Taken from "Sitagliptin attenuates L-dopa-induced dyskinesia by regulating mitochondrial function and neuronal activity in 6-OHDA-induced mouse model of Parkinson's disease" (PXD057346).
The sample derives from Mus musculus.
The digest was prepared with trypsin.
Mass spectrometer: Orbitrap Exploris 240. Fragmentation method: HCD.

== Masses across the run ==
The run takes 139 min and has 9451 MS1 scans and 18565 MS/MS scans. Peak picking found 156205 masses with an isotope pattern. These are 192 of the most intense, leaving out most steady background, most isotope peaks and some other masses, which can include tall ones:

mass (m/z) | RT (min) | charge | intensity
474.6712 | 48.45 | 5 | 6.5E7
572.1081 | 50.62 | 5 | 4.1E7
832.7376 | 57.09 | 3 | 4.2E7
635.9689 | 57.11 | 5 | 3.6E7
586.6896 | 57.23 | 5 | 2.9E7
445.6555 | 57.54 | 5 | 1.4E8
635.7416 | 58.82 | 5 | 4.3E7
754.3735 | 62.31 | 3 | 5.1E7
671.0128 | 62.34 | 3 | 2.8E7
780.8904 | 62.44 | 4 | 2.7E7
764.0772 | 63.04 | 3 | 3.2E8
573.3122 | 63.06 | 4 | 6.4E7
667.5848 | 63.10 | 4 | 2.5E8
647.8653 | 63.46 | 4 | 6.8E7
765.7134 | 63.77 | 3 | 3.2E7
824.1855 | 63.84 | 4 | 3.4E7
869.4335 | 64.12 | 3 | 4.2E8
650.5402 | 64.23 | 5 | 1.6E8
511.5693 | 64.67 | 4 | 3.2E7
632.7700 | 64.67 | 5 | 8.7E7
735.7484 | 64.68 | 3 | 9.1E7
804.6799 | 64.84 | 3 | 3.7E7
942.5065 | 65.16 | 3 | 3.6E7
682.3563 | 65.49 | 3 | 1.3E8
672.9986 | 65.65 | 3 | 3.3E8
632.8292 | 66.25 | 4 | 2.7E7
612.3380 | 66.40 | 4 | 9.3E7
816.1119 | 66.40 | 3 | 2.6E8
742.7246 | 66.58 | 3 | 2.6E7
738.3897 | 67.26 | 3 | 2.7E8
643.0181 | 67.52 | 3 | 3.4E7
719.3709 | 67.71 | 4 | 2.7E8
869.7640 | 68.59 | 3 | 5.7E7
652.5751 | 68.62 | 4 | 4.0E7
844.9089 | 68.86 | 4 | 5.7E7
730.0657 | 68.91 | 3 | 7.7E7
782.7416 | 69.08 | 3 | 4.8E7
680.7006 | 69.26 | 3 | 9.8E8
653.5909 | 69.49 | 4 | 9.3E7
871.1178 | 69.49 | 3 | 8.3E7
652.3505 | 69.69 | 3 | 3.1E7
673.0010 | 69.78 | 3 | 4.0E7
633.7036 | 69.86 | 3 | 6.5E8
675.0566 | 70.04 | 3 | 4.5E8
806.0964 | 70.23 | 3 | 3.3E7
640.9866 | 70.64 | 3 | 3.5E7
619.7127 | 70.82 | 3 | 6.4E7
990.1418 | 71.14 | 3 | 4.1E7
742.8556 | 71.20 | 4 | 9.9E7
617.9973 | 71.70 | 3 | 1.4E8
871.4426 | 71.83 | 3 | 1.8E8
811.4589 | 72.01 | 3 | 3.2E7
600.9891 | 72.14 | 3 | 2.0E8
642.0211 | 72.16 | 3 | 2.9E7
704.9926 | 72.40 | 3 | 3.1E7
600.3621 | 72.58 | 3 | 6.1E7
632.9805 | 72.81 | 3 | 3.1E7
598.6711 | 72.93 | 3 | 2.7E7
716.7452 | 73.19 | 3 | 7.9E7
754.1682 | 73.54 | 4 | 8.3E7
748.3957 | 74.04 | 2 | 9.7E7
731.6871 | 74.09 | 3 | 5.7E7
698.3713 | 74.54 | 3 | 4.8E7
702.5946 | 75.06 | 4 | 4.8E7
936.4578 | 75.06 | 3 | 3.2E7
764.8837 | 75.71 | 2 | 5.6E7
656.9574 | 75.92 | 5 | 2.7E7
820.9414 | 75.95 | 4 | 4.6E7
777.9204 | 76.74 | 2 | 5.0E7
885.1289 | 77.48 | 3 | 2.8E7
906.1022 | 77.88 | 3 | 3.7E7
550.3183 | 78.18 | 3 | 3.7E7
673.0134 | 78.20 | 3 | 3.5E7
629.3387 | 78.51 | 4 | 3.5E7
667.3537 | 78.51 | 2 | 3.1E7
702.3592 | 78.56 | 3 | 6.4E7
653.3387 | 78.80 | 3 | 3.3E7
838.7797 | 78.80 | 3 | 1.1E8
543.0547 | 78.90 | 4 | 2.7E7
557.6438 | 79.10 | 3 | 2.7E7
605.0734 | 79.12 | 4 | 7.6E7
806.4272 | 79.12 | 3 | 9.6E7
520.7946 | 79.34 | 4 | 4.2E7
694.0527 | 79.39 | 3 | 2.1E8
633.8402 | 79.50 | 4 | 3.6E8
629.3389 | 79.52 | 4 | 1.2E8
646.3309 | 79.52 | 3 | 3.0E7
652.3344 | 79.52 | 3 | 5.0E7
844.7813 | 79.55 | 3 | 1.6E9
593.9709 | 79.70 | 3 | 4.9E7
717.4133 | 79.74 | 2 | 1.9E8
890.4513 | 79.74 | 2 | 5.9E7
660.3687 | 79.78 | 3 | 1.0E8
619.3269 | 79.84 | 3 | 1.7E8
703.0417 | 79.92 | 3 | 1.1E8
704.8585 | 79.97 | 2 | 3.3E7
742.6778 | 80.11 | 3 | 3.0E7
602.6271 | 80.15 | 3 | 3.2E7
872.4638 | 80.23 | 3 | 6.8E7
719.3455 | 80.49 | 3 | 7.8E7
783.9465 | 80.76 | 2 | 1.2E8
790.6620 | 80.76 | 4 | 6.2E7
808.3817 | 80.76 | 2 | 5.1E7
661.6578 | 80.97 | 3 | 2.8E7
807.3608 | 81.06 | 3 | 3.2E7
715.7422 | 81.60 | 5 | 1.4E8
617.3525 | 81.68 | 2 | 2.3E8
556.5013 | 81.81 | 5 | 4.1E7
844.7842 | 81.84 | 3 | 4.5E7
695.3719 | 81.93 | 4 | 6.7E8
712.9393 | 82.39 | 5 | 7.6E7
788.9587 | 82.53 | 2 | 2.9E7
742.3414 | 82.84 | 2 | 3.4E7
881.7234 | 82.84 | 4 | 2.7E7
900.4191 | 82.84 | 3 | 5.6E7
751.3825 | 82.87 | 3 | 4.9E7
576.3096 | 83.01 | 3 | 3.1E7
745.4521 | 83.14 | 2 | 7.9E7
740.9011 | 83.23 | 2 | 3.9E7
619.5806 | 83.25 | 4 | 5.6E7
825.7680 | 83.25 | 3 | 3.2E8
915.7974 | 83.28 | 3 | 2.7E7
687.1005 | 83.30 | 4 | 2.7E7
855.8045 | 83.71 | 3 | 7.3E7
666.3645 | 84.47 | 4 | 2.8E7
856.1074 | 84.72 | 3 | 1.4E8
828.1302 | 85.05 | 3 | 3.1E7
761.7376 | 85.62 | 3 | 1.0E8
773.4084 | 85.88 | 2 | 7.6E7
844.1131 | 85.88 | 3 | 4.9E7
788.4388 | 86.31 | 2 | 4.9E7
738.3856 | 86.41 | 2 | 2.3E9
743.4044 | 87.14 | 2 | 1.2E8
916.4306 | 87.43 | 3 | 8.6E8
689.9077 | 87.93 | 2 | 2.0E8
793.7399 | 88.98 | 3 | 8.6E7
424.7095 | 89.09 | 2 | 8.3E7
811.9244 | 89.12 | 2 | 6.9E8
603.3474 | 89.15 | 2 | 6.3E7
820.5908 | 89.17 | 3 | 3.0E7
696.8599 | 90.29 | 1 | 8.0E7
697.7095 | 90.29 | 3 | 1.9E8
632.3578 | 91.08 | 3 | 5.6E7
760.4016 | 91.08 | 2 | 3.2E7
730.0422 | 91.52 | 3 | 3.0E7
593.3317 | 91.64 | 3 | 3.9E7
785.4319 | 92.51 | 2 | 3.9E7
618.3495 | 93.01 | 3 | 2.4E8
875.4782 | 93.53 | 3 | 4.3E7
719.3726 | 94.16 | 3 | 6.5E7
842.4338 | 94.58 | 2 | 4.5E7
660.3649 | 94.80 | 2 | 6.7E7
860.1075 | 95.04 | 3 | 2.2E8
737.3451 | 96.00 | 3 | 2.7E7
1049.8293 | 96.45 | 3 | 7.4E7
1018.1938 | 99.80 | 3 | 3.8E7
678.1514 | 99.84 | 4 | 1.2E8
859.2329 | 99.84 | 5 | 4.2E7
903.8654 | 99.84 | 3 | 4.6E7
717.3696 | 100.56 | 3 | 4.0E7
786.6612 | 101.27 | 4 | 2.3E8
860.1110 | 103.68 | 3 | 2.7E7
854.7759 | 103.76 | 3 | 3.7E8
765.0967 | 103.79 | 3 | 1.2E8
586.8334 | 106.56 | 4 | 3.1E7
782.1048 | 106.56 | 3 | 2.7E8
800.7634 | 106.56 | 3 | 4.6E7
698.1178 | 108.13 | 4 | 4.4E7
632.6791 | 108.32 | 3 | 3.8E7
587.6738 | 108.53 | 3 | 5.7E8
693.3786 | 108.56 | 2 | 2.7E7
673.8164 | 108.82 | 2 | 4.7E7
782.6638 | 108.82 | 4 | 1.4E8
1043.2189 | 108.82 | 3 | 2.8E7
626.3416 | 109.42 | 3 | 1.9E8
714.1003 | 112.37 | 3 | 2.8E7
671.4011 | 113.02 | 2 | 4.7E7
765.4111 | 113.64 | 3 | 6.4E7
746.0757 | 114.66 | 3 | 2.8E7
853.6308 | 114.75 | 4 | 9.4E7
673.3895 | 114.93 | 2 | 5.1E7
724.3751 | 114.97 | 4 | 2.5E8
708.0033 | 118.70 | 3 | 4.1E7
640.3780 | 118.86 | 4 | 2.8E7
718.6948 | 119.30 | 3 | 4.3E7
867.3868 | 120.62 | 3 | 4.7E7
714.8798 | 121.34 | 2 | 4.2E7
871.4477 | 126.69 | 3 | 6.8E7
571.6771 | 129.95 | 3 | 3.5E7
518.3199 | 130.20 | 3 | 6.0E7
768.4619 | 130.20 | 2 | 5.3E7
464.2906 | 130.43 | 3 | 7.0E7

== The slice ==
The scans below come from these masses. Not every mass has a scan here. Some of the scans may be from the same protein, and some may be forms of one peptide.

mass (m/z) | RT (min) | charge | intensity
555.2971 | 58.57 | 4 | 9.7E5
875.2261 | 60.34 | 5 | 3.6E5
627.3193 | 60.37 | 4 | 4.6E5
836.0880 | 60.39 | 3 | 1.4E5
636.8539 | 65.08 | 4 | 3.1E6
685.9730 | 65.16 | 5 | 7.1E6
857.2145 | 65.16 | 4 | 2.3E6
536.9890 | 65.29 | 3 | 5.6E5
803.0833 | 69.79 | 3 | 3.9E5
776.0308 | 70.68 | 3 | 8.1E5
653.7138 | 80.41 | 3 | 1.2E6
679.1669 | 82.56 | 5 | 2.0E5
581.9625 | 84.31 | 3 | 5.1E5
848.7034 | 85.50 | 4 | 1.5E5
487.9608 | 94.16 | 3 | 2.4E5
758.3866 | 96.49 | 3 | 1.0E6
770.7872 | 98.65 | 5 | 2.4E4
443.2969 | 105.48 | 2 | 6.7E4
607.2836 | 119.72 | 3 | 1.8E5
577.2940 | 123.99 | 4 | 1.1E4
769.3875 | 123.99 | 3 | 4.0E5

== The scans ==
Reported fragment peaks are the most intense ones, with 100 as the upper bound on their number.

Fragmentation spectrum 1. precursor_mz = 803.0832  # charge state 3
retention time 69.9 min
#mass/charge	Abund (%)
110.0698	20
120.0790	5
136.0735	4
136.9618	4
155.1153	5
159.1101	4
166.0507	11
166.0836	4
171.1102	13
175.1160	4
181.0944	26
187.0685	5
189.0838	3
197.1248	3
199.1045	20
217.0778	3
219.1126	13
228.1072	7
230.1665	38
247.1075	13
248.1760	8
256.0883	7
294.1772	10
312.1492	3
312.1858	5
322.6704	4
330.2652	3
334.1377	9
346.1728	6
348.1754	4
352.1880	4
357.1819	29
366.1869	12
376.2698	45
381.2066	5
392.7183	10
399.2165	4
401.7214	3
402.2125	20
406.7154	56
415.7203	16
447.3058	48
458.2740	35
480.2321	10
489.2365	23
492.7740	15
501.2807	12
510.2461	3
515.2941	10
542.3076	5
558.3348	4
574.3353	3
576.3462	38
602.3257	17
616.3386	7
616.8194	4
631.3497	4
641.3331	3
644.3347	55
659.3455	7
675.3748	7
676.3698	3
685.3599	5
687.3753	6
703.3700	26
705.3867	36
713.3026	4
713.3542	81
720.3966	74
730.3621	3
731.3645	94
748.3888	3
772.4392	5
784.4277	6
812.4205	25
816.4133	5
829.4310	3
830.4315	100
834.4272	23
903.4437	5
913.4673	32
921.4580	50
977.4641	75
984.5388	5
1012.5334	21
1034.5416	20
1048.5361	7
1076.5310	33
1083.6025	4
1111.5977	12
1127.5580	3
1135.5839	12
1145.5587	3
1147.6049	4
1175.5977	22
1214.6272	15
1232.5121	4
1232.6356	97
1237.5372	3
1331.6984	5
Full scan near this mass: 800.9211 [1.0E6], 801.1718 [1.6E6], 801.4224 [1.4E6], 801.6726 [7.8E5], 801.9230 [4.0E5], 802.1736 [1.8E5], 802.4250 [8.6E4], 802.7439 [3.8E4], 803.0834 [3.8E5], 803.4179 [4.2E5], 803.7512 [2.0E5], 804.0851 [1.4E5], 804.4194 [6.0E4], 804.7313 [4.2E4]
Rank 1: [TMT6plex]-K[Succinyl]GESVM[Oxidation]VVPTLSEEEAK[TMT6plex] [0.90]
Source protein: Peroxiredoxin-6 (Prdx6, O08709)
Explained peaks: 830.4315 b5, 1232.6356 y9, 731.3645 b4, 713.3542 b4-H2O, 977.4641 b6, 406.7154 b5-H2O++, 644.3347 b3, 921.4580 y6, 447.3058 y2, 376.2698 y1, 230.1665 whole tag, 576.3462 y3, 705.3867 y4, 458.2740 b1, 1076.5310 b7, 913.4673 b6-CH4SO, 357.1819 b4-H2O++, 703.3700 a4, 181.0944 internal-PT-H2O, 812.4205 b5-H2O, 834.4272 y5, 489.2365 b6++, 1175.5977 b8, 1012.5334 b7-CH4SO, 199.1045 internal-PT, 1034.5416 y7, 415.7203 b5++, 1214.6272 y9-H2O, 219.1126 internal-VM[Oxidation]-CO, 247.1075 internal-VM[Oxidation], 171.1102 internal-PT-CO, 366.1869 b4++, 1111.5977 b8-CH4SO, 1135.5839 y8, 480.2321 b6-H2O++, 515.2941 b2, 294.1772 internal-PTL-H2O, 334.1377 internal-SVM[Oxidation], 616.3386 a3, 1048.5361 a7, 687.3753 y4-H2O, 346.1728 internal-VM[Oxidation]V, 312.1858 internal-PTL, 816.4133 y5-H2O, 187.0685 internal-GE, 1331.6984 y10, 903.4437 y6-H2O, 616.8194 y9++, 399.2165 internal-PTLS, 322.6704 b3++, 1147.6049 a8, 558.3348 y3-H2O, 217.0778 internal-ES, 189.0838 internal-ES-CO, 197.1248 internal-VP

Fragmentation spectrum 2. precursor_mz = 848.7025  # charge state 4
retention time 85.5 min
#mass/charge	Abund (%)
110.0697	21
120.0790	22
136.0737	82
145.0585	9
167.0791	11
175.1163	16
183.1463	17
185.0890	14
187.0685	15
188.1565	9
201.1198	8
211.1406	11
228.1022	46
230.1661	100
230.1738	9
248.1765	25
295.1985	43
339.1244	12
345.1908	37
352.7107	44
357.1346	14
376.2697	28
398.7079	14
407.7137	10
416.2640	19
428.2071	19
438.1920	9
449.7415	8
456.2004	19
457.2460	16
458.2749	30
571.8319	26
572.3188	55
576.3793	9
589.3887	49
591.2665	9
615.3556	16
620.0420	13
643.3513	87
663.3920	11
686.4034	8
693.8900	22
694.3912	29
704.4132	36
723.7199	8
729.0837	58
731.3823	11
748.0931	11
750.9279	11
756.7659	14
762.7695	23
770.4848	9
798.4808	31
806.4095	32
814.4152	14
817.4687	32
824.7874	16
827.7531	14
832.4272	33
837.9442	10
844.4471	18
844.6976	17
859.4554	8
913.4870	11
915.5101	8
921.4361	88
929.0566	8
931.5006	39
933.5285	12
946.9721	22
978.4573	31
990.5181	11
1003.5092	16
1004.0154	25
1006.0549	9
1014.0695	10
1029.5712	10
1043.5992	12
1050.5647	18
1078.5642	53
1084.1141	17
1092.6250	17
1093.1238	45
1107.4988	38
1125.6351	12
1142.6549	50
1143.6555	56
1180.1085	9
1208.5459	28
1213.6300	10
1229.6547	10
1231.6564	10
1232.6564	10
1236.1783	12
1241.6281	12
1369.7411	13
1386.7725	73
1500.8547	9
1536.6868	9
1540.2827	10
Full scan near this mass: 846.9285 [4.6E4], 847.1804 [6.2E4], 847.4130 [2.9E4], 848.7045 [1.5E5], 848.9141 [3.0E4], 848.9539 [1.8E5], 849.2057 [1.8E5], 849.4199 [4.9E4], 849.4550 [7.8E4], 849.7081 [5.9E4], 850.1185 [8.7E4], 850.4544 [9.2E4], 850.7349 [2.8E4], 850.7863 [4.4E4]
Rank 1: [TMT6plex]-DINAYN[Deamidated]GETPTEK[TMT6plex]LPFPIIDDK[TMT6plex]GR [0.99]
Source protein: Peroxiredoxin-6 (Prdx6, O08709)
Explained peaks: 230.1661 whole tag, 921.4361 b6, 643.3513 b4, 136.0737 Imm-Y, 1386.7725 y10, 1143.6555 y8 iso1, 572.3188 b3, 1142.6549 y8, 589.3887 y3, 352.7107 y4++, 295.1985 y3++, 1107.4988 b8, 345.1908 b1, 704.4132 y4, 806.4095 b5, 978.4573 b7, 798.4808 internal-PTEK[TMT6plex]L, 458.2749 b2, 694.3912 y10++ iso1, 1208.5459 b9, 571.8319 y8++, 1004.0154 b14++ iso1, 693.8900 y10++, 946.9721 b13++, 120.0790 Imm-F, 844.4471 p-NH3++++, 183.1463 internal-LP-CO, 1084.1141 y15-NH3++, 844.6976 p-NH3++++ iso1, 1092.6250 y15++, 1003.5092 b14++, 615.3556 a4, 175.1163 y1, 187.0685 internal-GE, 1369.7411 y10-NH3, 1236.1783 y18++, 1125.6351 y8-NH3, 211.1406 internal-LP, 929.0566 y12++, 686.4034 y4-H2O

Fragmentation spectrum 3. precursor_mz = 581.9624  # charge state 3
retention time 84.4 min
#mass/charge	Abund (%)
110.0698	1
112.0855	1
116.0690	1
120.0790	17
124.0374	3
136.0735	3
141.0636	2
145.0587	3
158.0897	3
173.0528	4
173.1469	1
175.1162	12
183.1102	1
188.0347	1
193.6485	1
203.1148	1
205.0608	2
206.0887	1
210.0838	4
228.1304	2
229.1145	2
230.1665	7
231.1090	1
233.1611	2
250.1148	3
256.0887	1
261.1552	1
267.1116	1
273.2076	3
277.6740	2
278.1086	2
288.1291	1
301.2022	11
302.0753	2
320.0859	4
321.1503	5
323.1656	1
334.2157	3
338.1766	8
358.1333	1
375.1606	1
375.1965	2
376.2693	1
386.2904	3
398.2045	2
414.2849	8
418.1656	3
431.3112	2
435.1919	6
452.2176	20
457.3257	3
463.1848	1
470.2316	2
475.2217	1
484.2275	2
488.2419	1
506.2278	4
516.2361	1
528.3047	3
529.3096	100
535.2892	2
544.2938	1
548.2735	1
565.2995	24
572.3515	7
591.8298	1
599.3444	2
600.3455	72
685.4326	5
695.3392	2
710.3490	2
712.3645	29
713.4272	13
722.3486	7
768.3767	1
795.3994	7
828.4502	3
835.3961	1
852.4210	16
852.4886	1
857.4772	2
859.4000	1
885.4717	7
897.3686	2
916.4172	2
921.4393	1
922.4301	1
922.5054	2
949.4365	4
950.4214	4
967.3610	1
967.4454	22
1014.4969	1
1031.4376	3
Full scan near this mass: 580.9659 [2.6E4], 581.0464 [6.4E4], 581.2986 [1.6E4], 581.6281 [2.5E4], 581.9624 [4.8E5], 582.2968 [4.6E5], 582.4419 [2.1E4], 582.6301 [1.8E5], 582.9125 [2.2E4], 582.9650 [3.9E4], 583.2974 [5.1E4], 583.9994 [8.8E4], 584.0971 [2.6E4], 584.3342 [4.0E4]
Rank 1: [TMT6plex]-AIDALN[Deamidated]GM[Oxidation]FLNYR [0.99]
Source protein: Poly(A) binding protein, cytoplasmic 1-like 2A (Pabpc1l2a, A0ABA7IW68)
Explained peaks: 529.3096 b3, 600.3455 b4, 712.3645 y5, 565.2995 y4, 967.4454 y8-CH4SO, 452.2176 y3, 120.0790 Imm-F, 852.4210 y7-CH4SO, 713.4272 b5, 175.1162 y1, 301.2022 b1, 414.2849 b2, 338.1766 y2, 885.4717 b7, 230.1665 whole tag, 572.3515 a4, 795.3994 y6-CH4SO, 435.1919 y3-NH3, 685.4326 a5, 321.1503 y2-NH3, 320.0859 internal-N[Deamidated]GM[Oxidation], 173.0528 internal-N[Deamidated]G, 386.2904 a2, 828.4502 b6, 136.0735 Imm-Y, 1031.4376 y8, 250.1148 internal-NY-CO, 158.0897 y1-NH3, 273.2076 a1, 145.0587 internal-N[Deamidated]G-CO, 233.1611 internal-FL-CO, 229.1145 internal-ID, 375.1965 internal-FLN, 228.1304 internal-LN, 916.4172 y7, 857.4772 a7, 278.1086 internal-NY, 695.3392 y5-NH3, 205.0608 internal-GM[Oxidation], 261.1552 internal-FL, 548.2735 y4-NH3, 1014.4969 b8-H2O, 859.4000 y6, 112.0855 Imm-R-NH3

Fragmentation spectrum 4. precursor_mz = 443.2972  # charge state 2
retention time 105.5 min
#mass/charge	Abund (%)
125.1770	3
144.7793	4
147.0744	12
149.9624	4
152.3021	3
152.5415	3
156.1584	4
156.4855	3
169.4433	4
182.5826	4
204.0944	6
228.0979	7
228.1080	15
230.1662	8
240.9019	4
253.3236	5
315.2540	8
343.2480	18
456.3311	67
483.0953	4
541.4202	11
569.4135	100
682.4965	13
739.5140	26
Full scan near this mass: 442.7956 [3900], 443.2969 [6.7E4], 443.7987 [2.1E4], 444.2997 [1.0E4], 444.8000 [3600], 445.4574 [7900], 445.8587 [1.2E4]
Rank 1: [TMT6plex]-LIGAAVI [0.65]; [TMT6plex]-LLGAAVI [0.05]; [TMT6plex]-LLGAAVL [0.05]; none of these [0.25]
Source protein: ATP-binding cassette sub-family C member 8 (Abcc8, B2RUS7) (or a close relative), if the peptide is right
Explained peaks (first sequence): 456.3311 b2, 343.2480 b1, 315.2540 a1

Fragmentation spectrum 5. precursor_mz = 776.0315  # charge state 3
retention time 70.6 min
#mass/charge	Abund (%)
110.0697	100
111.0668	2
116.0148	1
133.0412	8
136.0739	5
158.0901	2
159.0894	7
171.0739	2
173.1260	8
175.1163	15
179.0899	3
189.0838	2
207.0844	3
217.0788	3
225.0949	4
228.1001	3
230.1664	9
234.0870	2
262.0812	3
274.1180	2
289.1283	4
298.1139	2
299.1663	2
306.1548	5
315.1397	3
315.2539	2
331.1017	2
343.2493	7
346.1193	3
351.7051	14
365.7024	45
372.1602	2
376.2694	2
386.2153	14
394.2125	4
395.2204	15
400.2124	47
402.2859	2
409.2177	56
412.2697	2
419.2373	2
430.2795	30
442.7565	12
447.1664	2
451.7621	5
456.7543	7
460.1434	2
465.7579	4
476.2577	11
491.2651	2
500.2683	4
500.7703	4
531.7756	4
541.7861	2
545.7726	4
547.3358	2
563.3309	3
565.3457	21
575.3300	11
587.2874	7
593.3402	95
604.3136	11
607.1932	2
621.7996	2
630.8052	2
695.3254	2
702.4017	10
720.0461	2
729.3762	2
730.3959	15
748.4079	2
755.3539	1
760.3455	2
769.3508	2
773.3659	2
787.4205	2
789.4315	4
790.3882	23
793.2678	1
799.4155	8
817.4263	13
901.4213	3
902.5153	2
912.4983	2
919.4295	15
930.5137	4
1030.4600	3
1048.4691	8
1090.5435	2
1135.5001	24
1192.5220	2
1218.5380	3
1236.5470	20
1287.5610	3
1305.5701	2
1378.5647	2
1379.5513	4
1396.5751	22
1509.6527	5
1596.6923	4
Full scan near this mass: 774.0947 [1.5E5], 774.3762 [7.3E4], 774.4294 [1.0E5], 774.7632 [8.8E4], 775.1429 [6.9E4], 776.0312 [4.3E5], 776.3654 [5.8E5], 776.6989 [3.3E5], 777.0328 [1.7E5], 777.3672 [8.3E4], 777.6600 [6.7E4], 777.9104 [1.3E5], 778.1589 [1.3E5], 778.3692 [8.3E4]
Rank 1: [TMT6plex]-LSYHSIC[Carbamidomethyl]TSEEWQGLMR [0.99]
Source protein: cAMP and cAMP-inhibited cGMP 3',5'-cyclic phosphodiesterase 10A (Pde10a, Q8CA95)
Explained peaks: 110.0697 Imm-H, 593.3402 b3, 409.2177 b5++, 400.2124 b5-H2O++, 365.7024 b4++, 430.2795 b2, 1135.5001 y9, 790.3882 y6, 1396.5751 y11, 565.3457 a3, 1236.5470 y10, 175.1163 y1, 919.4295 y7, 730.3959 b4, 817.4263 b5, 476.2577 y4, 575.3300 b3-H2O, 604.3136 y5, 702.4017 a4, 230.1664 whole tag, 1048.4691 y8, 133.0412 Imm-C(cam), 799.4155 b5-H2O, 456.7543 b6-H2O++, 343.2493 b1, 587.2874 y5-NH3, 159.0894 Imm-W, 1509.6527 y12, 306.1548 y2, 136.0739 Imm-Y, 1596.6923 y13, 930.5137 b6, 1379.5513 y11-NH3, 465.7579 b6++, 789.4315 a5, 545.7726 b7++, 225.0949 internal-HS, 289.1283 y2-NH3, 1030.4600 y8-H2O, 346.1193 internal-SEE, 217.0788 internal-SE, 262.0812 internal-C[Carbamidomethyl]T, 315.1397 internal-WQ, 901.4213 y7-H2O, 207.0844 internal-HS-H2O, 1218.5380 y10-H2O, 315.2539 a1, 773.3659 y6-NH3, 171.0739 internal-TS-H2O, 412.2697 b2-H2O, 1378.5647 y11-H2O, 695.3254 b10-H2O++, 1090.5435 b7, 299.1663 internal-QGL, 274.1180 internal-IC[Carbamidomethyl], 402.2859 a2, 158.0901 y1-NH3, 372.1602 internal-WQG, 902.5153 a6, 912.4983 b6-H2O, 447.1664 internal-TSEE, 630.8052 b9-H2O++, 234.0870 internal-C[Carbamidomethyl]T-CO, 189.0838 internal-TS, 419.2373 y3

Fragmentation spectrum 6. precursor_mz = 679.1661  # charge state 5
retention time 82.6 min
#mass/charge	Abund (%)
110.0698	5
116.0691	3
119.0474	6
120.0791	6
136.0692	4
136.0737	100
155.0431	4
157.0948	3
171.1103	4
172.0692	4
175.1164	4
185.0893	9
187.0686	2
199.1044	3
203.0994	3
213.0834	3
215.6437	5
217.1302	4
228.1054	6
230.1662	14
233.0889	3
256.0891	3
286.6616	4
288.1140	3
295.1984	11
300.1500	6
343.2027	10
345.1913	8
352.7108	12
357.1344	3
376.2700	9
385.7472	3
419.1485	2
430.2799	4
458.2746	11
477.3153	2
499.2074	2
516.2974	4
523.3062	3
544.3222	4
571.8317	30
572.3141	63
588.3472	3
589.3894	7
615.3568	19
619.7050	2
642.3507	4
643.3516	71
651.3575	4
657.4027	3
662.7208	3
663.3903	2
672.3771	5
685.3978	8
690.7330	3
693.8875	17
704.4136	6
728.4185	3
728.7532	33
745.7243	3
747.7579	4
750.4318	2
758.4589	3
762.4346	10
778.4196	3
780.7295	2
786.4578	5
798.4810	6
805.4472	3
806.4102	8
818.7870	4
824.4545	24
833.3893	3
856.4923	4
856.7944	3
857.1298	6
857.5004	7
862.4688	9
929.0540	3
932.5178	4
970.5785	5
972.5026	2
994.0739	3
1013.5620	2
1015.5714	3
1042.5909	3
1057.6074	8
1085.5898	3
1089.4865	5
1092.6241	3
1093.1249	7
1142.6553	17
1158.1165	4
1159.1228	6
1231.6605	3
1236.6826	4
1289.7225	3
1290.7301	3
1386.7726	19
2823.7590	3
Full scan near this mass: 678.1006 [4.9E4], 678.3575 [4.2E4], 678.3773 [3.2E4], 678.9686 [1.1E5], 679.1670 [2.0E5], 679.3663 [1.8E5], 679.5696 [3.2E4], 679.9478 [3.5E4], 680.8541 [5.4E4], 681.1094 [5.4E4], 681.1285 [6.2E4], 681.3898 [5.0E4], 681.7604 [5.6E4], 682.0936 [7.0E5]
Rank 1: [TMT6plex]-DINAYNGETPTEK[TMT6plex]LPFPIIDDK[TMT6plex]GR picked at isotope +1 [0.60]; [TMT6plex]-DINAYN[Deamidated]GETPTEK[TMT6plex]LPFPIIDDK[TMT6plex]GR [0.40]
Source protein: Peroxiredoxin-6 (Prdx6, O08709)
Explained peaks (first sequence): 136.0737 Imm-Y, 643.3516 b4, 572.3141 b3, 728.7532 y15+++, 571.8317 y8++, 824.4545 y18+++, 615.3568 a4, 1386.7726 y10, 1142.6553 y8, 693.8875 y10++, 230.1662 whole tag, 352.7108 y4++, 295.1984 y3++, 458.2746 b2, 762.4346 y16+++, 862.4688 y19+++, 685.3978 internal-PTEK[TMT6plex], 345.1913 b1, 806.4102 b5, 1093.1249 y15++ iso1, 589.3894 y3, 798.4810 internal-PTEK[TMT6plex]L, 120.0791 Imm-F, 300.1500 internal-TPT, 704.4136 y4, 1089.4865 b8-NH3, 544.3222 a3, 932.5178 y6, 171.1103 internal-TP-CO, 172.0692 internal-NG, 430.2799 a2, 175.1164 y1, 805.4472 y17+++, 1290.7301 y9 iso1, 1289.7225 y9, 778.4196 a5, 588.3472 internal-TEK[TMT6plex], 523.3062 y7++, 1092.6241 y15++, 929.0540 y12++, 288.1140 internal-GET, 199.1044 internal-TP, 662.7208 y13+++, 619.7050 y12+++, 750.4318 y11++, 187.0686 internal-GE

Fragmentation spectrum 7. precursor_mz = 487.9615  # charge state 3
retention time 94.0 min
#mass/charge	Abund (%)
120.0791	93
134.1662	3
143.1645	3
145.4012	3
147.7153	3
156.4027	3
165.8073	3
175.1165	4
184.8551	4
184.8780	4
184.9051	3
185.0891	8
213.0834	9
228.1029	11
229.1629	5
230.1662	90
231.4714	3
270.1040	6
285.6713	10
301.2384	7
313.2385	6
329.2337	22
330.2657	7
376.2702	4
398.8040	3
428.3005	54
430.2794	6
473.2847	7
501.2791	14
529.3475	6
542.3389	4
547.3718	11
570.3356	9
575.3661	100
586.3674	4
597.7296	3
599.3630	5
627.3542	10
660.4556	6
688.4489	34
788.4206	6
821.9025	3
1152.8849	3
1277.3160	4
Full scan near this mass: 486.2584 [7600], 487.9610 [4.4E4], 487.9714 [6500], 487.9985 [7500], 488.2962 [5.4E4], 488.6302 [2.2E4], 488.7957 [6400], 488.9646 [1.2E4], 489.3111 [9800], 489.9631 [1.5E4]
Rank 1: [TMT6plex]-VVFIFGPD[Dehydrated]K[TMT6plex] [0.90]
Source protein: Peroxiredoxin-6 (Prdx6, O08709)
Explained peaks: 575.3661 b3, 120.0791 Imm-F, 230.1662 whole tag, 428.3005 b2, 688.4489 b4, 329.2337 b1, 547.3718 a3, 285.6713 y3++, 627.3542 y4, 570.3356 y3, 473.2847 y2, 301.2384 a1, 660.4556 a4, 376.2702 y1

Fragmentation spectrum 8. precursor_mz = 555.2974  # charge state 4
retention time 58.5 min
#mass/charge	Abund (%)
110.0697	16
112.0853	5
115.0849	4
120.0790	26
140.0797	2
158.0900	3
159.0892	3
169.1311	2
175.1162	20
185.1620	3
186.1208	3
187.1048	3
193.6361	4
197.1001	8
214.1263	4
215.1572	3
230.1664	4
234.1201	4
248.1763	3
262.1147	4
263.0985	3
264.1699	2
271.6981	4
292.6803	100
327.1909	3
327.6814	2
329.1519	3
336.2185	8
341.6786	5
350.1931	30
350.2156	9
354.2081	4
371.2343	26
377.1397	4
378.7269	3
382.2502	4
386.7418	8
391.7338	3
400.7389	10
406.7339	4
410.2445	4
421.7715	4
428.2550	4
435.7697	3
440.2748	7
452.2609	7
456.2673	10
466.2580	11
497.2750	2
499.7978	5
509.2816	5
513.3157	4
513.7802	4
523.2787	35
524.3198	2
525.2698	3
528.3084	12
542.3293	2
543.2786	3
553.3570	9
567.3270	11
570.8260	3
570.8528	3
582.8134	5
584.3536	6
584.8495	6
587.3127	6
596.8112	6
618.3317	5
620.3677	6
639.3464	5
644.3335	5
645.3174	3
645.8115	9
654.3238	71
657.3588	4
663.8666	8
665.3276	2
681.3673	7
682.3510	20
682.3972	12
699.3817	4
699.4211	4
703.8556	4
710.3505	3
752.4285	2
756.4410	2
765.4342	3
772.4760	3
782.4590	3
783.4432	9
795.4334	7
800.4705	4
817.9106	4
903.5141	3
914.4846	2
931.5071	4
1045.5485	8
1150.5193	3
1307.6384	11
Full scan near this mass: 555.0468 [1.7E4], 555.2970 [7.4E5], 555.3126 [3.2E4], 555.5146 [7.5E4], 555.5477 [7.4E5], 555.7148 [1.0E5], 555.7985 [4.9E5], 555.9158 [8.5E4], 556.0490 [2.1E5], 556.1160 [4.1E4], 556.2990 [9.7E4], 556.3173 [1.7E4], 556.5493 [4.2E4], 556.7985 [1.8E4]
Rank 1: [TMT6plex]-RALETMNFDVIN[Deamidated]GRPVR [0.99]
Source protein: Poly(A) binding protein, cytoplasmic 1-like 2A (Pabpc1l2a, A0ABA7IW68)
Explained peaks: 292.6803 y5++, 654.3238 b9++, 523.2787 b7++, 350.1931 y6++, 120.0790 Imm-F, 371.2343 y3, 682.3510 y6-NH3, 175.1162 y1, 682.3972 b4-NH3, 567.3270 y5-NH3, 1307.6384 b9, 466.2580 b6++, 456.2673 y8++, 400.7389 b5++, 553.3570 b3-NH3, 783.4432 b5-NH3, 350.2156 b4++, 645.8115 b9-NH3++, 1045.5485 b7, 440.2748 b2-NH3, 795.4334 y7-NH3, 584.3536 y5, 596.8112 b8++, 587.3127 y10++, 341.6786 y6-NH3++, 644.3335 y11++, 112.0853 Imm-R-NH3, 354.2081 y3-NH3, 513.7802 y9++, 699.4211 b4, 377.1397 internal-NFD, 800.4705 b5, 214.1263 internal-GR, 699.3817 y6, 262.1147 internal-NF, 406.7339 y7++, 817.9106 b12++, 931.5071 b6, 234.1201 internal-NF-CO, 410.2445 internal-GRPV, 193.6361 b1++, 703.8556 b10++, 230.1664 whole tag, 186.1208 y3++, 263.0985 internal-FD, 903.5141 a6, 329.1519 internal-N[Deamidated]GR, 391.7338 b5-H2O++, 645.3174 b9-H2O++, 158.0900 y1-NH3, 772.4760 a5, 782.4590 b5-H2O, 914.4846 b6-NH3, 264.1699 y4++

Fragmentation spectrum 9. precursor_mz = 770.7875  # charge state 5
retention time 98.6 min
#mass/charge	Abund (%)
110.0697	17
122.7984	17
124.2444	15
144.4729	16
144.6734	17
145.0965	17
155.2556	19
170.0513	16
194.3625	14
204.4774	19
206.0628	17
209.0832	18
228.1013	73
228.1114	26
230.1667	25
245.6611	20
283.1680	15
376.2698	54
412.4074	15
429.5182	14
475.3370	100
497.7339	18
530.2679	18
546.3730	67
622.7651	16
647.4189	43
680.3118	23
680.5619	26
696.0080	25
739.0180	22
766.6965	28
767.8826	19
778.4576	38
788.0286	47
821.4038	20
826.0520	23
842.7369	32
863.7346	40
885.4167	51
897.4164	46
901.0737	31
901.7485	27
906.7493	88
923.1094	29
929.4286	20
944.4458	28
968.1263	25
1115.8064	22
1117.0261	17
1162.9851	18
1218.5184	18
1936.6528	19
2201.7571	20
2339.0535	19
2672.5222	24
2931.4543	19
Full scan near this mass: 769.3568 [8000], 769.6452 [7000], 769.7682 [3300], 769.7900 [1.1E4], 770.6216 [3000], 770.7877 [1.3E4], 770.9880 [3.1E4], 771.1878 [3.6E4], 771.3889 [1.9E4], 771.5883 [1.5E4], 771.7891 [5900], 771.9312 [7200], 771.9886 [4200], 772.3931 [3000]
Rank 1: [TMT6plex]-GQDM[Oxidation]ETEAHQNK[TMT6plex]LEEM[Oxidation]INELAVAMTAVK[TMT6plex] [0.95]
Source protein: Transmembrane emp24 domain-containing protein 2 (Tmed2, Q9R0Q3)
Explained peaks: 475.3370 y2, 906.7493 b19+++, 546.3730 y3, 376.2698 y1, 788.0286 b16+++, 647.4189 y4, 863.7346 b18+++, 778.4576 y5, 944.4458 b20+++, 696.0080 b14+++, 230.1667 whole tag, 968.1263 b21+++, 739.0180 b15+++, 530.2679 b3, 110.0697 Imm-H, 622.7651 b9++

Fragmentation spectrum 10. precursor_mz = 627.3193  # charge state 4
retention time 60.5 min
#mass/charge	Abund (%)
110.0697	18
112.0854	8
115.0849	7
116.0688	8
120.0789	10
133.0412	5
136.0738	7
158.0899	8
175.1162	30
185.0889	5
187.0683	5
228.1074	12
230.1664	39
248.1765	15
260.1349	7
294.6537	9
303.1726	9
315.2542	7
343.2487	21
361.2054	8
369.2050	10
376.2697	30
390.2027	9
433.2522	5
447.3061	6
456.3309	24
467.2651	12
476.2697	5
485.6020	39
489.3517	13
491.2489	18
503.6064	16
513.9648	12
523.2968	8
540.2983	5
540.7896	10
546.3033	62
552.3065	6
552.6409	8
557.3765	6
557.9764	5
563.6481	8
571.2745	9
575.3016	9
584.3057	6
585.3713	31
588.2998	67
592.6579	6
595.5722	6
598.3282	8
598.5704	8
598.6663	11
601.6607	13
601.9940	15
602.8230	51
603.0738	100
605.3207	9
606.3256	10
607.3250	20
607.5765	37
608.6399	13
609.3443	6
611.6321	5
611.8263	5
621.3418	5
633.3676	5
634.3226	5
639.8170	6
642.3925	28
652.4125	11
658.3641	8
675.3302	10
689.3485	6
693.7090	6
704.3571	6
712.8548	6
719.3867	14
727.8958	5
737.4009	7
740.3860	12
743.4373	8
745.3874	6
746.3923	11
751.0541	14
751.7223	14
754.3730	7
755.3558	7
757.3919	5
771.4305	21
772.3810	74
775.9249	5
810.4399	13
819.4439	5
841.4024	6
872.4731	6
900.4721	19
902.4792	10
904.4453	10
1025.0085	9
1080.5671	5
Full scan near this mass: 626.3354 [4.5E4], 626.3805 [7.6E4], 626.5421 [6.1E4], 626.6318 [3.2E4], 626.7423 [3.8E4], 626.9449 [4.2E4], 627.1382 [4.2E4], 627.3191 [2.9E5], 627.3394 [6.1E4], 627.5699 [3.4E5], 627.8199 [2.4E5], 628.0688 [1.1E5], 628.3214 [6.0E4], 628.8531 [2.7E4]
Rank 1: [TMT6plex]-LHEQLTESEQAAQC[Carbamidomethyl]YIK[TMT6plex] [0.90]
Source protein: Cell division cycle protein 23 homolog (Cdc23, Q8BGZ4)
Explained peaks: 230.1664 whole tag, 376.2697 y1, 343.2487 b1, 110.0697 Imm-H, 719.3867 b4-H2O, 489.3517 y2, 467.2651 b6-H2O++, 652.4125 y3, 369.2050 b4++, 540.7896 b7++, 575.3016 b8-H2O++, 136.0738 Imm-Y, 737.4009 b4, 315.2542 a1, 712.8548 b10++, 609.3443 b3, 639.8170 b9-H2O++, 584.3057 b8++, 1080.5671 b7, 476.2697 b6++, 133.0412 Imm-C(cam)

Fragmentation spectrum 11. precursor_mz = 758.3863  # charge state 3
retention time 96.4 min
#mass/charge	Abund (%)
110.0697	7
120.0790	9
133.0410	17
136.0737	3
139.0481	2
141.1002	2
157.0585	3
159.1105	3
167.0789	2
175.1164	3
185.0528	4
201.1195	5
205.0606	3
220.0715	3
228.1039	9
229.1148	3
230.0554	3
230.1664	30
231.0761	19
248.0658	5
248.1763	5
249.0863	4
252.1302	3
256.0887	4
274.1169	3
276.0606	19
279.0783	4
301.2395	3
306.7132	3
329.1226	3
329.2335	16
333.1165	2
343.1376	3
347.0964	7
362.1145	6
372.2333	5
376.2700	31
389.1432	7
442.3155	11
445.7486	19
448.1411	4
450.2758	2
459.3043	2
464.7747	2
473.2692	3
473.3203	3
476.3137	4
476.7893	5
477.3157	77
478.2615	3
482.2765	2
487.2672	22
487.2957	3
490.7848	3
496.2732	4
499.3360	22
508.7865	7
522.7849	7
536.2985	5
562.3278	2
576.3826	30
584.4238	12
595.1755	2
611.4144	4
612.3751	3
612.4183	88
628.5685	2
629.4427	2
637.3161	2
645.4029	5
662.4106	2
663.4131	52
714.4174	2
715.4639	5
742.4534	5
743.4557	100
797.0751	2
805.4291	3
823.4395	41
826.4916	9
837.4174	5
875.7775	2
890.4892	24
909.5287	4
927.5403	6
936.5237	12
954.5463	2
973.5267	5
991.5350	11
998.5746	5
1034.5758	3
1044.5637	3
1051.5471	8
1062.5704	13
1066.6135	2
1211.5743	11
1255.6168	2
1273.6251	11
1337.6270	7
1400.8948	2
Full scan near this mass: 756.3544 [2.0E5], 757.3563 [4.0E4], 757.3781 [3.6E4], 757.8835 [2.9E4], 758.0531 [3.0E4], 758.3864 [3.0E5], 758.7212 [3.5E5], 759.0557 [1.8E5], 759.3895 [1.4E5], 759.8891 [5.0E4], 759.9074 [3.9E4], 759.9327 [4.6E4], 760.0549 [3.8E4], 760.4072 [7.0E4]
Rank 1: [TMT6plex]-VIGLMM[Oxidation]TAC[Carbamidomethyl]DLC[Carbamidomethyl]SVTK[TMT6plex] [0.99]
Source protein: cAMP and cAMP-inhibited cGMP 3',5'-cyclic phosphodiesterase 10A (Pde10a, Q8CA95)
Explained peaks: 743.4557 b5, 612.4183 b4, 477.3157 y2, 663.4131 y4, 823.4395 y5, 376.2700 y1, 576.3826 y3, 230.1664 whole tag, 890.4892 b6, 499.3360 b3, 231.0761 internal-M[Oxidation]T-H2O, 276.0606 internal-C[Carbamidomethyl]D, 133.0410 Imm-C(cam), 329.2335 b1, 1062.5704 b8, 936.5237 y6, 584.4238 a4, 991.5350 b7, 1211.5743 y8, 442.3155 b2, 1273.6251 b10-CH4SO, 826.4916 b6-CH4SO, 1051.5471 y7, 1337.6270 b10, 347.0964 internal-AC[Carbamidomethyl]D, 389.1432 internal-C[Carbamidomethyl]DL, 927.5403 b7-CH4SO, 998.5746 b8-CH4SO, 715.4639 a5, 973.5267 b7-H2O, 645.4029 y4-H2O, 248.0658 internal-C[Carbamidomethyl]S, 201.1195 internal-VT, 249.0863 internal-M[Oxidation]T, 279.0783 internal-MM[Oxidation], 448.1411 internal-TAC[Carbamidomethyl]D, 301.2395 a1, 230.0554 internal-C[Carbamidomethyl]S-H2O, 805.4291 y5-H2O, 1044.5637 b8-H2O, 1034.5758 a8, 220.0715 internal-C[Carbamidomethyl]S-CO, 229.1148 internal-DL, 274.1169 internal-LC[Carbamidomethyl], 333.1165 internal-TAC[Carbamidomethyl], 459.3043 y2-H2O

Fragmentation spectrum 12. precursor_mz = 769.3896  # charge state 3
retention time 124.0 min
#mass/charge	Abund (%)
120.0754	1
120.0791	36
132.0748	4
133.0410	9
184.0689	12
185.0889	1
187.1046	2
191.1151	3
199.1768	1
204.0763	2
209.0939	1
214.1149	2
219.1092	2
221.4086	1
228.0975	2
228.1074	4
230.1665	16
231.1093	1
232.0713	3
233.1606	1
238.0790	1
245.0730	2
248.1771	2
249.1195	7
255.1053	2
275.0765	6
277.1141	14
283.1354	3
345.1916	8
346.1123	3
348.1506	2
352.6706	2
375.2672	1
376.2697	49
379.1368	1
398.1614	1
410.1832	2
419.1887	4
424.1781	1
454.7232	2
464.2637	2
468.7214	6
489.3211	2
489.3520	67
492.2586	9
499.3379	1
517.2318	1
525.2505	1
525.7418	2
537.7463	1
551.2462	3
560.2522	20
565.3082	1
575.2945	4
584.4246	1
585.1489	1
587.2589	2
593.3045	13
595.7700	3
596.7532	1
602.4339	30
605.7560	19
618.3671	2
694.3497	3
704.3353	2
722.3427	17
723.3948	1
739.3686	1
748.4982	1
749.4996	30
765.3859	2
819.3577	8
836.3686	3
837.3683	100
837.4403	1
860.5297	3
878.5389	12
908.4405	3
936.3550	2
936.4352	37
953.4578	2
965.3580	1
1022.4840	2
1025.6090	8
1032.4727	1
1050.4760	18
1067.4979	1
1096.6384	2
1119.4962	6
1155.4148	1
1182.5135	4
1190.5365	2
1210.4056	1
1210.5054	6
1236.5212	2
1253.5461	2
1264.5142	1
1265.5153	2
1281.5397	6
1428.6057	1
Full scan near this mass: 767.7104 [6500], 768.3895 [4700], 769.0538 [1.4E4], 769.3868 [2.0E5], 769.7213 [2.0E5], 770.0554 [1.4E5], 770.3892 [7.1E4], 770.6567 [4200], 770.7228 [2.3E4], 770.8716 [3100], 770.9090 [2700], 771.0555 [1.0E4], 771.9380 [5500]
Rank 1: [TMT6plex]-DFTEDVNC[Carbamidomethyl]AFEFLLK[TMT6plex] [0.99]
Source protein: Mediator of RNA polymerase II transcription subunit 24 (Med24, Q99K74)
Explained peaks: 837.3683 b5, 489.3520 y2, 376.2697 y1, 936.4352 b6, 120.0791 Imm-F, 602.4339 y3, 749.4996 y4, 1050.4760 b7, 722.3427 b4, 230.1665 whole tag, 277.1141 internal-FE, 593.3045 b3, 878.5389 y5, 133.0410 Imm-C(cam), 492.2586 b2, 819.3577 b5-H2O, 1025.6090 y6, 345.1916 b1, 249.1195 internal-FT, 275.0765 internal-NC[Carbamidomethyl], 1281.5397 b9, 1210.5054 b8, 1182.5135 a8, 575.2945 b3-H2O, 191.1151 internal-AF-CO, 232.0713 internal-C[Carbamidomethyl]A, 860.5297 y5-H2O, 694.3497 a4, 346.1123 internal-NC[Carbamidomethyl]A, 908.4405 a6, 1022.4840 a7, 348.1506 internal-AFE, 245.0730 internal-ED, 1253.5461 a9, 219.1092 internal-AF, 704.3353 b4-H2O, 464.2637 a2, 214.1149 internal-VN, 1265.5153 b9-NH3 iso1, 204.0763 internal-C[Carbamidomethyl]A-CO, 1096.6384 y7, 1264.5142 b9-NH3, 1032.4727 b7-H2O, 565.3082 a3, 424.1781 internal-FEF, 584.4246 y3-H2O, 379.1368 internal-C[Carbamidomethyl]AF, 1428.6057 b10, 231.1093 internal-FT-H2O

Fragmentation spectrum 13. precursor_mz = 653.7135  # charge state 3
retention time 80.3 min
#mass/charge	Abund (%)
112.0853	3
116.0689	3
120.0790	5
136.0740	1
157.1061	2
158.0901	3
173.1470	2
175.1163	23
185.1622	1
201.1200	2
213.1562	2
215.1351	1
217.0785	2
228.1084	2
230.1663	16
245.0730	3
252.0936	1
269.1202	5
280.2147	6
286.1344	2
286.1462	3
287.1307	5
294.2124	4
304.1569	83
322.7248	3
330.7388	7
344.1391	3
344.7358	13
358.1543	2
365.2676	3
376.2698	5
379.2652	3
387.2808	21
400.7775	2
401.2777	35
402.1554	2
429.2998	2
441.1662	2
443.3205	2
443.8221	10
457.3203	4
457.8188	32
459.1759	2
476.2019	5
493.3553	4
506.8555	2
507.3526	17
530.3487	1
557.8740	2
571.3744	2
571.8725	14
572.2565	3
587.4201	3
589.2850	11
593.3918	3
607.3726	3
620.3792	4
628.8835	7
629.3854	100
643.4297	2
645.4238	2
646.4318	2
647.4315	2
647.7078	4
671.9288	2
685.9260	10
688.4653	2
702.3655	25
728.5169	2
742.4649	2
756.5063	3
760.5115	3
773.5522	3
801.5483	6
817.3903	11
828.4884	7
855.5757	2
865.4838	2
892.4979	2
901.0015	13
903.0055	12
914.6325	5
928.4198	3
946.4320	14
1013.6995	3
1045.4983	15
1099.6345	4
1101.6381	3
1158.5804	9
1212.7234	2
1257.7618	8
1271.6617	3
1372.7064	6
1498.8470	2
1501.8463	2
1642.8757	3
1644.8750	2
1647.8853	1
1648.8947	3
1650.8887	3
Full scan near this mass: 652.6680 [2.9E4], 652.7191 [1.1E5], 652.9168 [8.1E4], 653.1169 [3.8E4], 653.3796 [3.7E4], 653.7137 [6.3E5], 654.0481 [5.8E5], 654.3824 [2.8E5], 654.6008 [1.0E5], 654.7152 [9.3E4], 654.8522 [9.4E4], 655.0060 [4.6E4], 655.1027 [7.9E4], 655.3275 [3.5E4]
Rank 1: [TMT6plex]-K[TMT6plex]TLLVEDILGDER [0.99]
Source protein: cAMP and cAMP-inhibited cGMP 3',5'-cyclic phosphodiesterase 10A (Pde10a, Q8CA95)
Explained peaks: 629.3854 b7++, 304.1569 y2, 401.2777 b3++, 457.8188 b4++, 702.3655 y6, 175.1163 y1, 507.3526 b5++, 230.1663 whole tag, 1045.4983 y9, 571.8725 b6++, 946.4320 y8, 344.7358 b2++, 817.3903 y7, 589.2850 y5, 685.9260 b8++, 1158.5804 y10, 1257.7618 b7, 828.4884 b11++, 1372.7064 y12, 801.5483 b3, 476.2019 y4, 287.1307 y2-NH3, 914.6325 b4, 294.2124 b1++, 647.7078 p-H2O+++, 620.3792 b7-H2O++, 344.1391 internal-VED, 286.1462 y2-H2O, 1271.6617 y11, 1013.6995 b5, 587.4201 b1, 245.0730 internal-ED, 928.4198 y8-H2O, 773.5522 a3, 572.2565 y5-NH3, 158.0901 y1-NH3, 112.0853 Imm-R-NH3, 213.1562 internal-LV, 286.1344 internal-LGD, 742.4649 b9++, 459.1759 y4-NH3, 688.4653 b2, 157.1061 y1-H2O, 358.1543 internal-EDI, 402.1554 y3-NH3, 217.0785 internal-ED-CO, 185.1622 internal-LV-CO, 215.1351 internal-TL

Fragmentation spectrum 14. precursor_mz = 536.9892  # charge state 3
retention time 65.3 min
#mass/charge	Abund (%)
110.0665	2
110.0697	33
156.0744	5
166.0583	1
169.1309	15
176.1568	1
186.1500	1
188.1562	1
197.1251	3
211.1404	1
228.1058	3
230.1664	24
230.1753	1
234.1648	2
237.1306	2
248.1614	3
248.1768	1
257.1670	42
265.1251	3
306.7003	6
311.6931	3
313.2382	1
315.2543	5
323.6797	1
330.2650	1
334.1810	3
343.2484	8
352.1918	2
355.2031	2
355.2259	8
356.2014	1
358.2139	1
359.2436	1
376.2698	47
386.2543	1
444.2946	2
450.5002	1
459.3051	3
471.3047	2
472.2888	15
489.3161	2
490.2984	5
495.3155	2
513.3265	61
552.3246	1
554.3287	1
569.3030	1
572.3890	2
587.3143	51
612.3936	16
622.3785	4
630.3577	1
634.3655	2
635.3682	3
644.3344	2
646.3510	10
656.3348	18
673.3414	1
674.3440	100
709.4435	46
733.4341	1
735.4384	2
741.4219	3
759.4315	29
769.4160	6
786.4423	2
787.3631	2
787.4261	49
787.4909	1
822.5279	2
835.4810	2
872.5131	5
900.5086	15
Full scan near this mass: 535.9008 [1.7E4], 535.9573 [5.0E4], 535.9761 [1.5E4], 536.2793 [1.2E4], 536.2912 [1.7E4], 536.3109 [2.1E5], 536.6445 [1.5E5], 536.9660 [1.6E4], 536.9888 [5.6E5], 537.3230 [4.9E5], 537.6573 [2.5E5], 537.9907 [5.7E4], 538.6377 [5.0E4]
Rank 1: unassigned

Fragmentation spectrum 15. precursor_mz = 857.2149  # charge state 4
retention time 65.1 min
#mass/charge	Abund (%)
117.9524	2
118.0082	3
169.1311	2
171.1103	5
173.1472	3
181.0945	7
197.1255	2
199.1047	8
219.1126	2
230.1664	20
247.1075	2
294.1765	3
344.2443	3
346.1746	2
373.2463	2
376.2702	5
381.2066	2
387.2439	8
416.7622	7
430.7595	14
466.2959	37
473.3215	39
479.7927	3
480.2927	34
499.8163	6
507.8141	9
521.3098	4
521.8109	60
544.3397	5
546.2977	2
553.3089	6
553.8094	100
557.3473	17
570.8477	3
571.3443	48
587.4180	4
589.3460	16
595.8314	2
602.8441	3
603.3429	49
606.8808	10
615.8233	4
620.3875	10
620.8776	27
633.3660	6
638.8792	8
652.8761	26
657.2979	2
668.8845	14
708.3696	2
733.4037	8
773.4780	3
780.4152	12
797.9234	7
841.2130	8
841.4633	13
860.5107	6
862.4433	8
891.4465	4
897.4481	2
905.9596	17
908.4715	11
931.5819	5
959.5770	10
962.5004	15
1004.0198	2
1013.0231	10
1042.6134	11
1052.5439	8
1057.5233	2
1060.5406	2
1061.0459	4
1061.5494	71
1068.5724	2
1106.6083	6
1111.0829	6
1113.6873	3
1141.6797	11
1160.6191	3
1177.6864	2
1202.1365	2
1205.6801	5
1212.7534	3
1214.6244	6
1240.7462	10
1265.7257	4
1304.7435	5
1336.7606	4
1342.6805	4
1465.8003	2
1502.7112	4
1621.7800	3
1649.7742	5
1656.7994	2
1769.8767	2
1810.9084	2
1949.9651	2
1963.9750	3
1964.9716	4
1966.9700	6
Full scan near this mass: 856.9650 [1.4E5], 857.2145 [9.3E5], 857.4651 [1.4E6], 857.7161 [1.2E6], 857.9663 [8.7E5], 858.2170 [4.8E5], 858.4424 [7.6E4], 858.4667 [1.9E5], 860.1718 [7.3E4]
Rank 1: [TMT6plex]-K[TMT6plex]GESVM[Oxidation]VVPTLSEEEAK[TMT6plex]QC[Carbamidomethyl]FPK[TMT6plex] [0.99]
Source protein: Peroxiredoxin-6 (Prdx6, O08709)
Explained peaks: 553.8094 b6++, 1061.5494 y14++, 603.3429 b7++, 473.3215 y2, 480.2927 b5++, 652.8761 b8++, 230.1664 whole tag, 905.9596 y11++, 962.5004 y12++, 430.7595 b4++, 668.8845 y7++, 841.4633 p-CH4SO++++ iso1, 780.4152 y4, 1141.6797 b7-CH4SO, 908.4715 y5, 1042.6134 b6-CH4SO, 1240.7462 b8-CH4SO, 959.5770 b5, 1013.0231 y13++, 620.3875 y3, 387.2439 b3++, 733.4037 y8++, 862.4433 y10++, 199.1047 internal-PT, 1052.5439 y14-H2O++, 841.2130 p-CH4SO++++, 181.0945 internal-PT-H2O, 797.9234 y9++, 633.3660 y6++, 1106.6083 b6, 1111.0829 y15++, 860.5107 b4, 171.1103 internal-PT-CO, 1205.6801 b7, 931.5819 a5, 1304.7435 b8, 376.2702 y1, 891.4465 y5-NH3, 1265.7257 y6, 1336.7606 y7, 587.4180 b1, 773.4780 b3, 1160.6191 y16++, 169.1311 internal-VP-CO, 219.1126 internal-VM[Oxidation]-CO, 247.1075 internal-VM[Oxidation], 897.4481 y11-NH3++, 346.1746 internal-VM[Oxidation]V, 657.2979 internal-PTLSEE, 1465.8003 y8, 197.1255 internal-VP, 1004.0198 y13-H2O++, 1177.6864 a7, 1810.9084 y11

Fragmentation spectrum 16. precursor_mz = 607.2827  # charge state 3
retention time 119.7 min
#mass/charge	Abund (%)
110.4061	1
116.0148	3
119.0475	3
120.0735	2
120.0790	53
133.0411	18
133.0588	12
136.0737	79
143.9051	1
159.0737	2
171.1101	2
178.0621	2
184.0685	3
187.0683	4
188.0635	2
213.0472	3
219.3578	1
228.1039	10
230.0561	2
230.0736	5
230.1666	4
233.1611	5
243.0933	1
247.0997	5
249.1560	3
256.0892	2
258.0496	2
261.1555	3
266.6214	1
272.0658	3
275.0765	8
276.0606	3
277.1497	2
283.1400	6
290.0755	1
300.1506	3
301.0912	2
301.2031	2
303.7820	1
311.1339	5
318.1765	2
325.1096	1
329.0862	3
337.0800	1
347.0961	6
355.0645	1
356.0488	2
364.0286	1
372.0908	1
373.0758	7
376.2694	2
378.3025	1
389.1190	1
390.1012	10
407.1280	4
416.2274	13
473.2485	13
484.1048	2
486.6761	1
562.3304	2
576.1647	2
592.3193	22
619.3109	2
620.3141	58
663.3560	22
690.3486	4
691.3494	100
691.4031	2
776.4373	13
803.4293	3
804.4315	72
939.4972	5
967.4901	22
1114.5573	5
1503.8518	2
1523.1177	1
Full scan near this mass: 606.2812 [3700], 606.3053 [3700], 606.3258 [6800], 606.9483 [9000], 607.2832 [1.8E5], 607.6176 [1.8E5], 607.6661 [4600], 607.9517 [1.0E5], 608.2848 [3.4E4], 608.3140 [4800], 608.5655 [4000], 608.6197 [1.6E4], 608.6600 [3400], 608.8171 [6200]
Rank 1: [TMT6plex]-ADGFALYFLGEC[Carbamidomethyl]NN [0.99]
Source protein: cAMP and cAMP-inhibited cGMP 3',5'-cyclic phosphodiesterase 10A (Pde10a, Q8CA95)
Explained peaks: 691.3494 b5, 136.0737 Imm-Y, 804.4315 b6, 620.3141 b4, 120.0790 Imm-F, 967.4901 b7, 592.3193 a4, 663.3560 a5, 133.0411 Imm-C(cam), 473.2485 b3, 776.4373 a6, 416.2274 b2, 133.0588 y1, 390.1012 y3-NH3, 275.0765 internal-C[Carbamidomethyl]N, 283.1400 internal-YF-CO, 347.0961 internal-GEC[Carbamidomethyl], 939.4972 a7, 311.1339 internal-YF, 230.0736 y2-NH3, 233.1611 internal-FL-CO, 1114.5573 b8, 247.0997 y2, 230.1666 whole tag, 407.1280 y3, 187.0683 internal-GE, 300.1506 internal-LGE, 261.1555 internal-FL, 329.0862 internal-GEC[Carbamidomethyl]-H2O, 272.0658 internal-EC[Carbamidomethyl]-H2O, 249.1560 internal-LY-CO, 318.1765 internal-FLG, 159.0737 internal-GE-CO, 171.1101 internal-LG, 301.2031 b1, 576.1647 y5-NH3, 277.1497 internal-LY, 389.1190 y3-H2O, 290.0755 internal-EC[Carbamidomethyl]

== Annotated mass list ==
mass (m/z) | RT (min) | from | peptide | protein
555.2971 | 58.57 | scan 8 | [TMT6plex]-RALETMNFDVIN[Deamidated]GRPVR | Pabpc1l2a
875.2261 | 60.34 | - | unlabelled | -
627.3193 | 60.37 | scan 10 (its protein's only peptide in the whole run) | [TMT6plex]-LHEQLTESEQAAQC[Carbamidomethyl]YIK[TMT6plex] | Cdc23 (rests on one peptide)
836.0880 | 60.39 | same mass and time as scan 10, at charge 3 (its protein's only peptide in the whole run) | [TMT6plex]-LHEQLTESEQAAQC[Carbamidomethyl]YIK[TMT6plex] | Cdc23 (rests on one peptide)
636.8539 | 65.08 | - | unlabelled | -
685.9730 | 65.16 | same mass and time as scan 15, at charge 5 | [TMT6plex]-K[TMT6plex]GESVM[Oxidation]VVPTLSEEEAK[TMT6plex]QC[Carbamidomethyl]FPK[TMT6plex] | Prdx6
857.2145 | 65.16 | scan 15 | [TMT6plex]-K[TMT6plex]GESVM[Oxidation]VVPTLSEEEAK[TMT6plex]QC[Carbamidomethyl]FPK[TMT6plex] | Prdx6
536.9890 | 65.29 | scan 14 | unlabelled | -
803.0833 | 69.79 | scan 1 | [TMT6plex]-K[Succinyl]GESVM[Oxidation]VVPTLSEEEAK[TMT6plex] | Prdx6
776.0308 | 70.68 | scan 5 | [TMT6plex]-LSYHSIC[Carbamidomethyl]TSEEWQGLMR | Pde10a
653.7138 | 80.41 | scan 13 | [TMT6plex]-K[TMT6plex]TLLVEDILGDER | Pde10a
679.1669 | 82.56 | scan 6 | [TMT6plex]-DINAYNGETPTEK[TMT6plex]LPFPIIDDK[TMT6plex]GR picked at isotope +1 (uncertain) | Prdx6
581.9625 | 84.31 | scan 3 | [TMT6plex]-AIDALN[Deamidated]GM[Oxidation]FLNYR | Pabpc1l2a
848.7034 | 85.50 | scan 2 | [TMT6plex]-DINAYN[Deamidated]GETPTEK[TMT6plex]LPFPIIDDK[TMT6plex]GR | Prdx6
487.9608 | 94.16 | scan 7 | [TMT6plex]-VVFIFGPD[Dehydrated]K[TMT6plex] | Prdx6
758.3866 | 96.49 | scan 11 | [TMT6plex]-VIGLMM[Oxidation]TAC[Carbamidomethyl]DLC[Carbamidomethyl]SVTK[TMT6plex] | Pde10a
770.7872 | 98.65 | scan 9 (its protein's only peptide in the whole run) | [TMT6plex]-GQDM[Oxidation]ETEAHQNK[TMT6plex]LEEM[Oxidation]INELAVAMTAVK[TMT6plex] | Tmed2 (rests on one peptide)
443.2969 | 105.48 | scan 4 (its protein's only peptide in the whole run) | [TMT6plex]-LIGAAVI (uncertain) | Abcc8 (or a close relative), if the peptide is right (rests on one peptide)
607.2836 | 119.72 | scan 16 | [TMT6plex]-ADGFALYFLGEC[Carbamidomethyl]NN | Pde10a
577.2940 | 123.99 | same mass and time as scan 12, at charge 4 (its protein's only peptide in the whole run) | [TMT6plex]-DFTEDVNC[Carbamidomethyl]AFEFLLK[TMT6plex] | Med24 (rests on one peptide)
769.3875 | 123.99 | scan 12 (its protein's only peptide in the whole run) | [TMT6plex]-DFTEDVNC[Carbamidomethyl]AFEFLLK[TMT6plex] | Med24 (rests on one peptide)

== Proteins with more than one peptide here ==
- Scans 1, 2, 6, 7 and 15: 4 peptides of Peroxiredoxin-6 (Prdx6, O08709). These scans cover residues 85-108, 133-141 and 183-204 of its 224 residues.
- Scans 3 and 8: 2 peptides of Poly(A) binding protein, cytoplasmic 1-like 2A (Pabpc1l2a, A0ABA7IW68). These scans cover residues 87-103 and 174-186 of its 229 residues.
- Scans 5, 11, 13 and 16: 4 peptides of cAMP and cAMP-inhibited cGMP 3',5'-cyclic phosphodiesterase 10A (Pde10a, Q8CA95). These scans cover residues 113-126, 164-176, 439-455 and 659-674 of its 790 residues.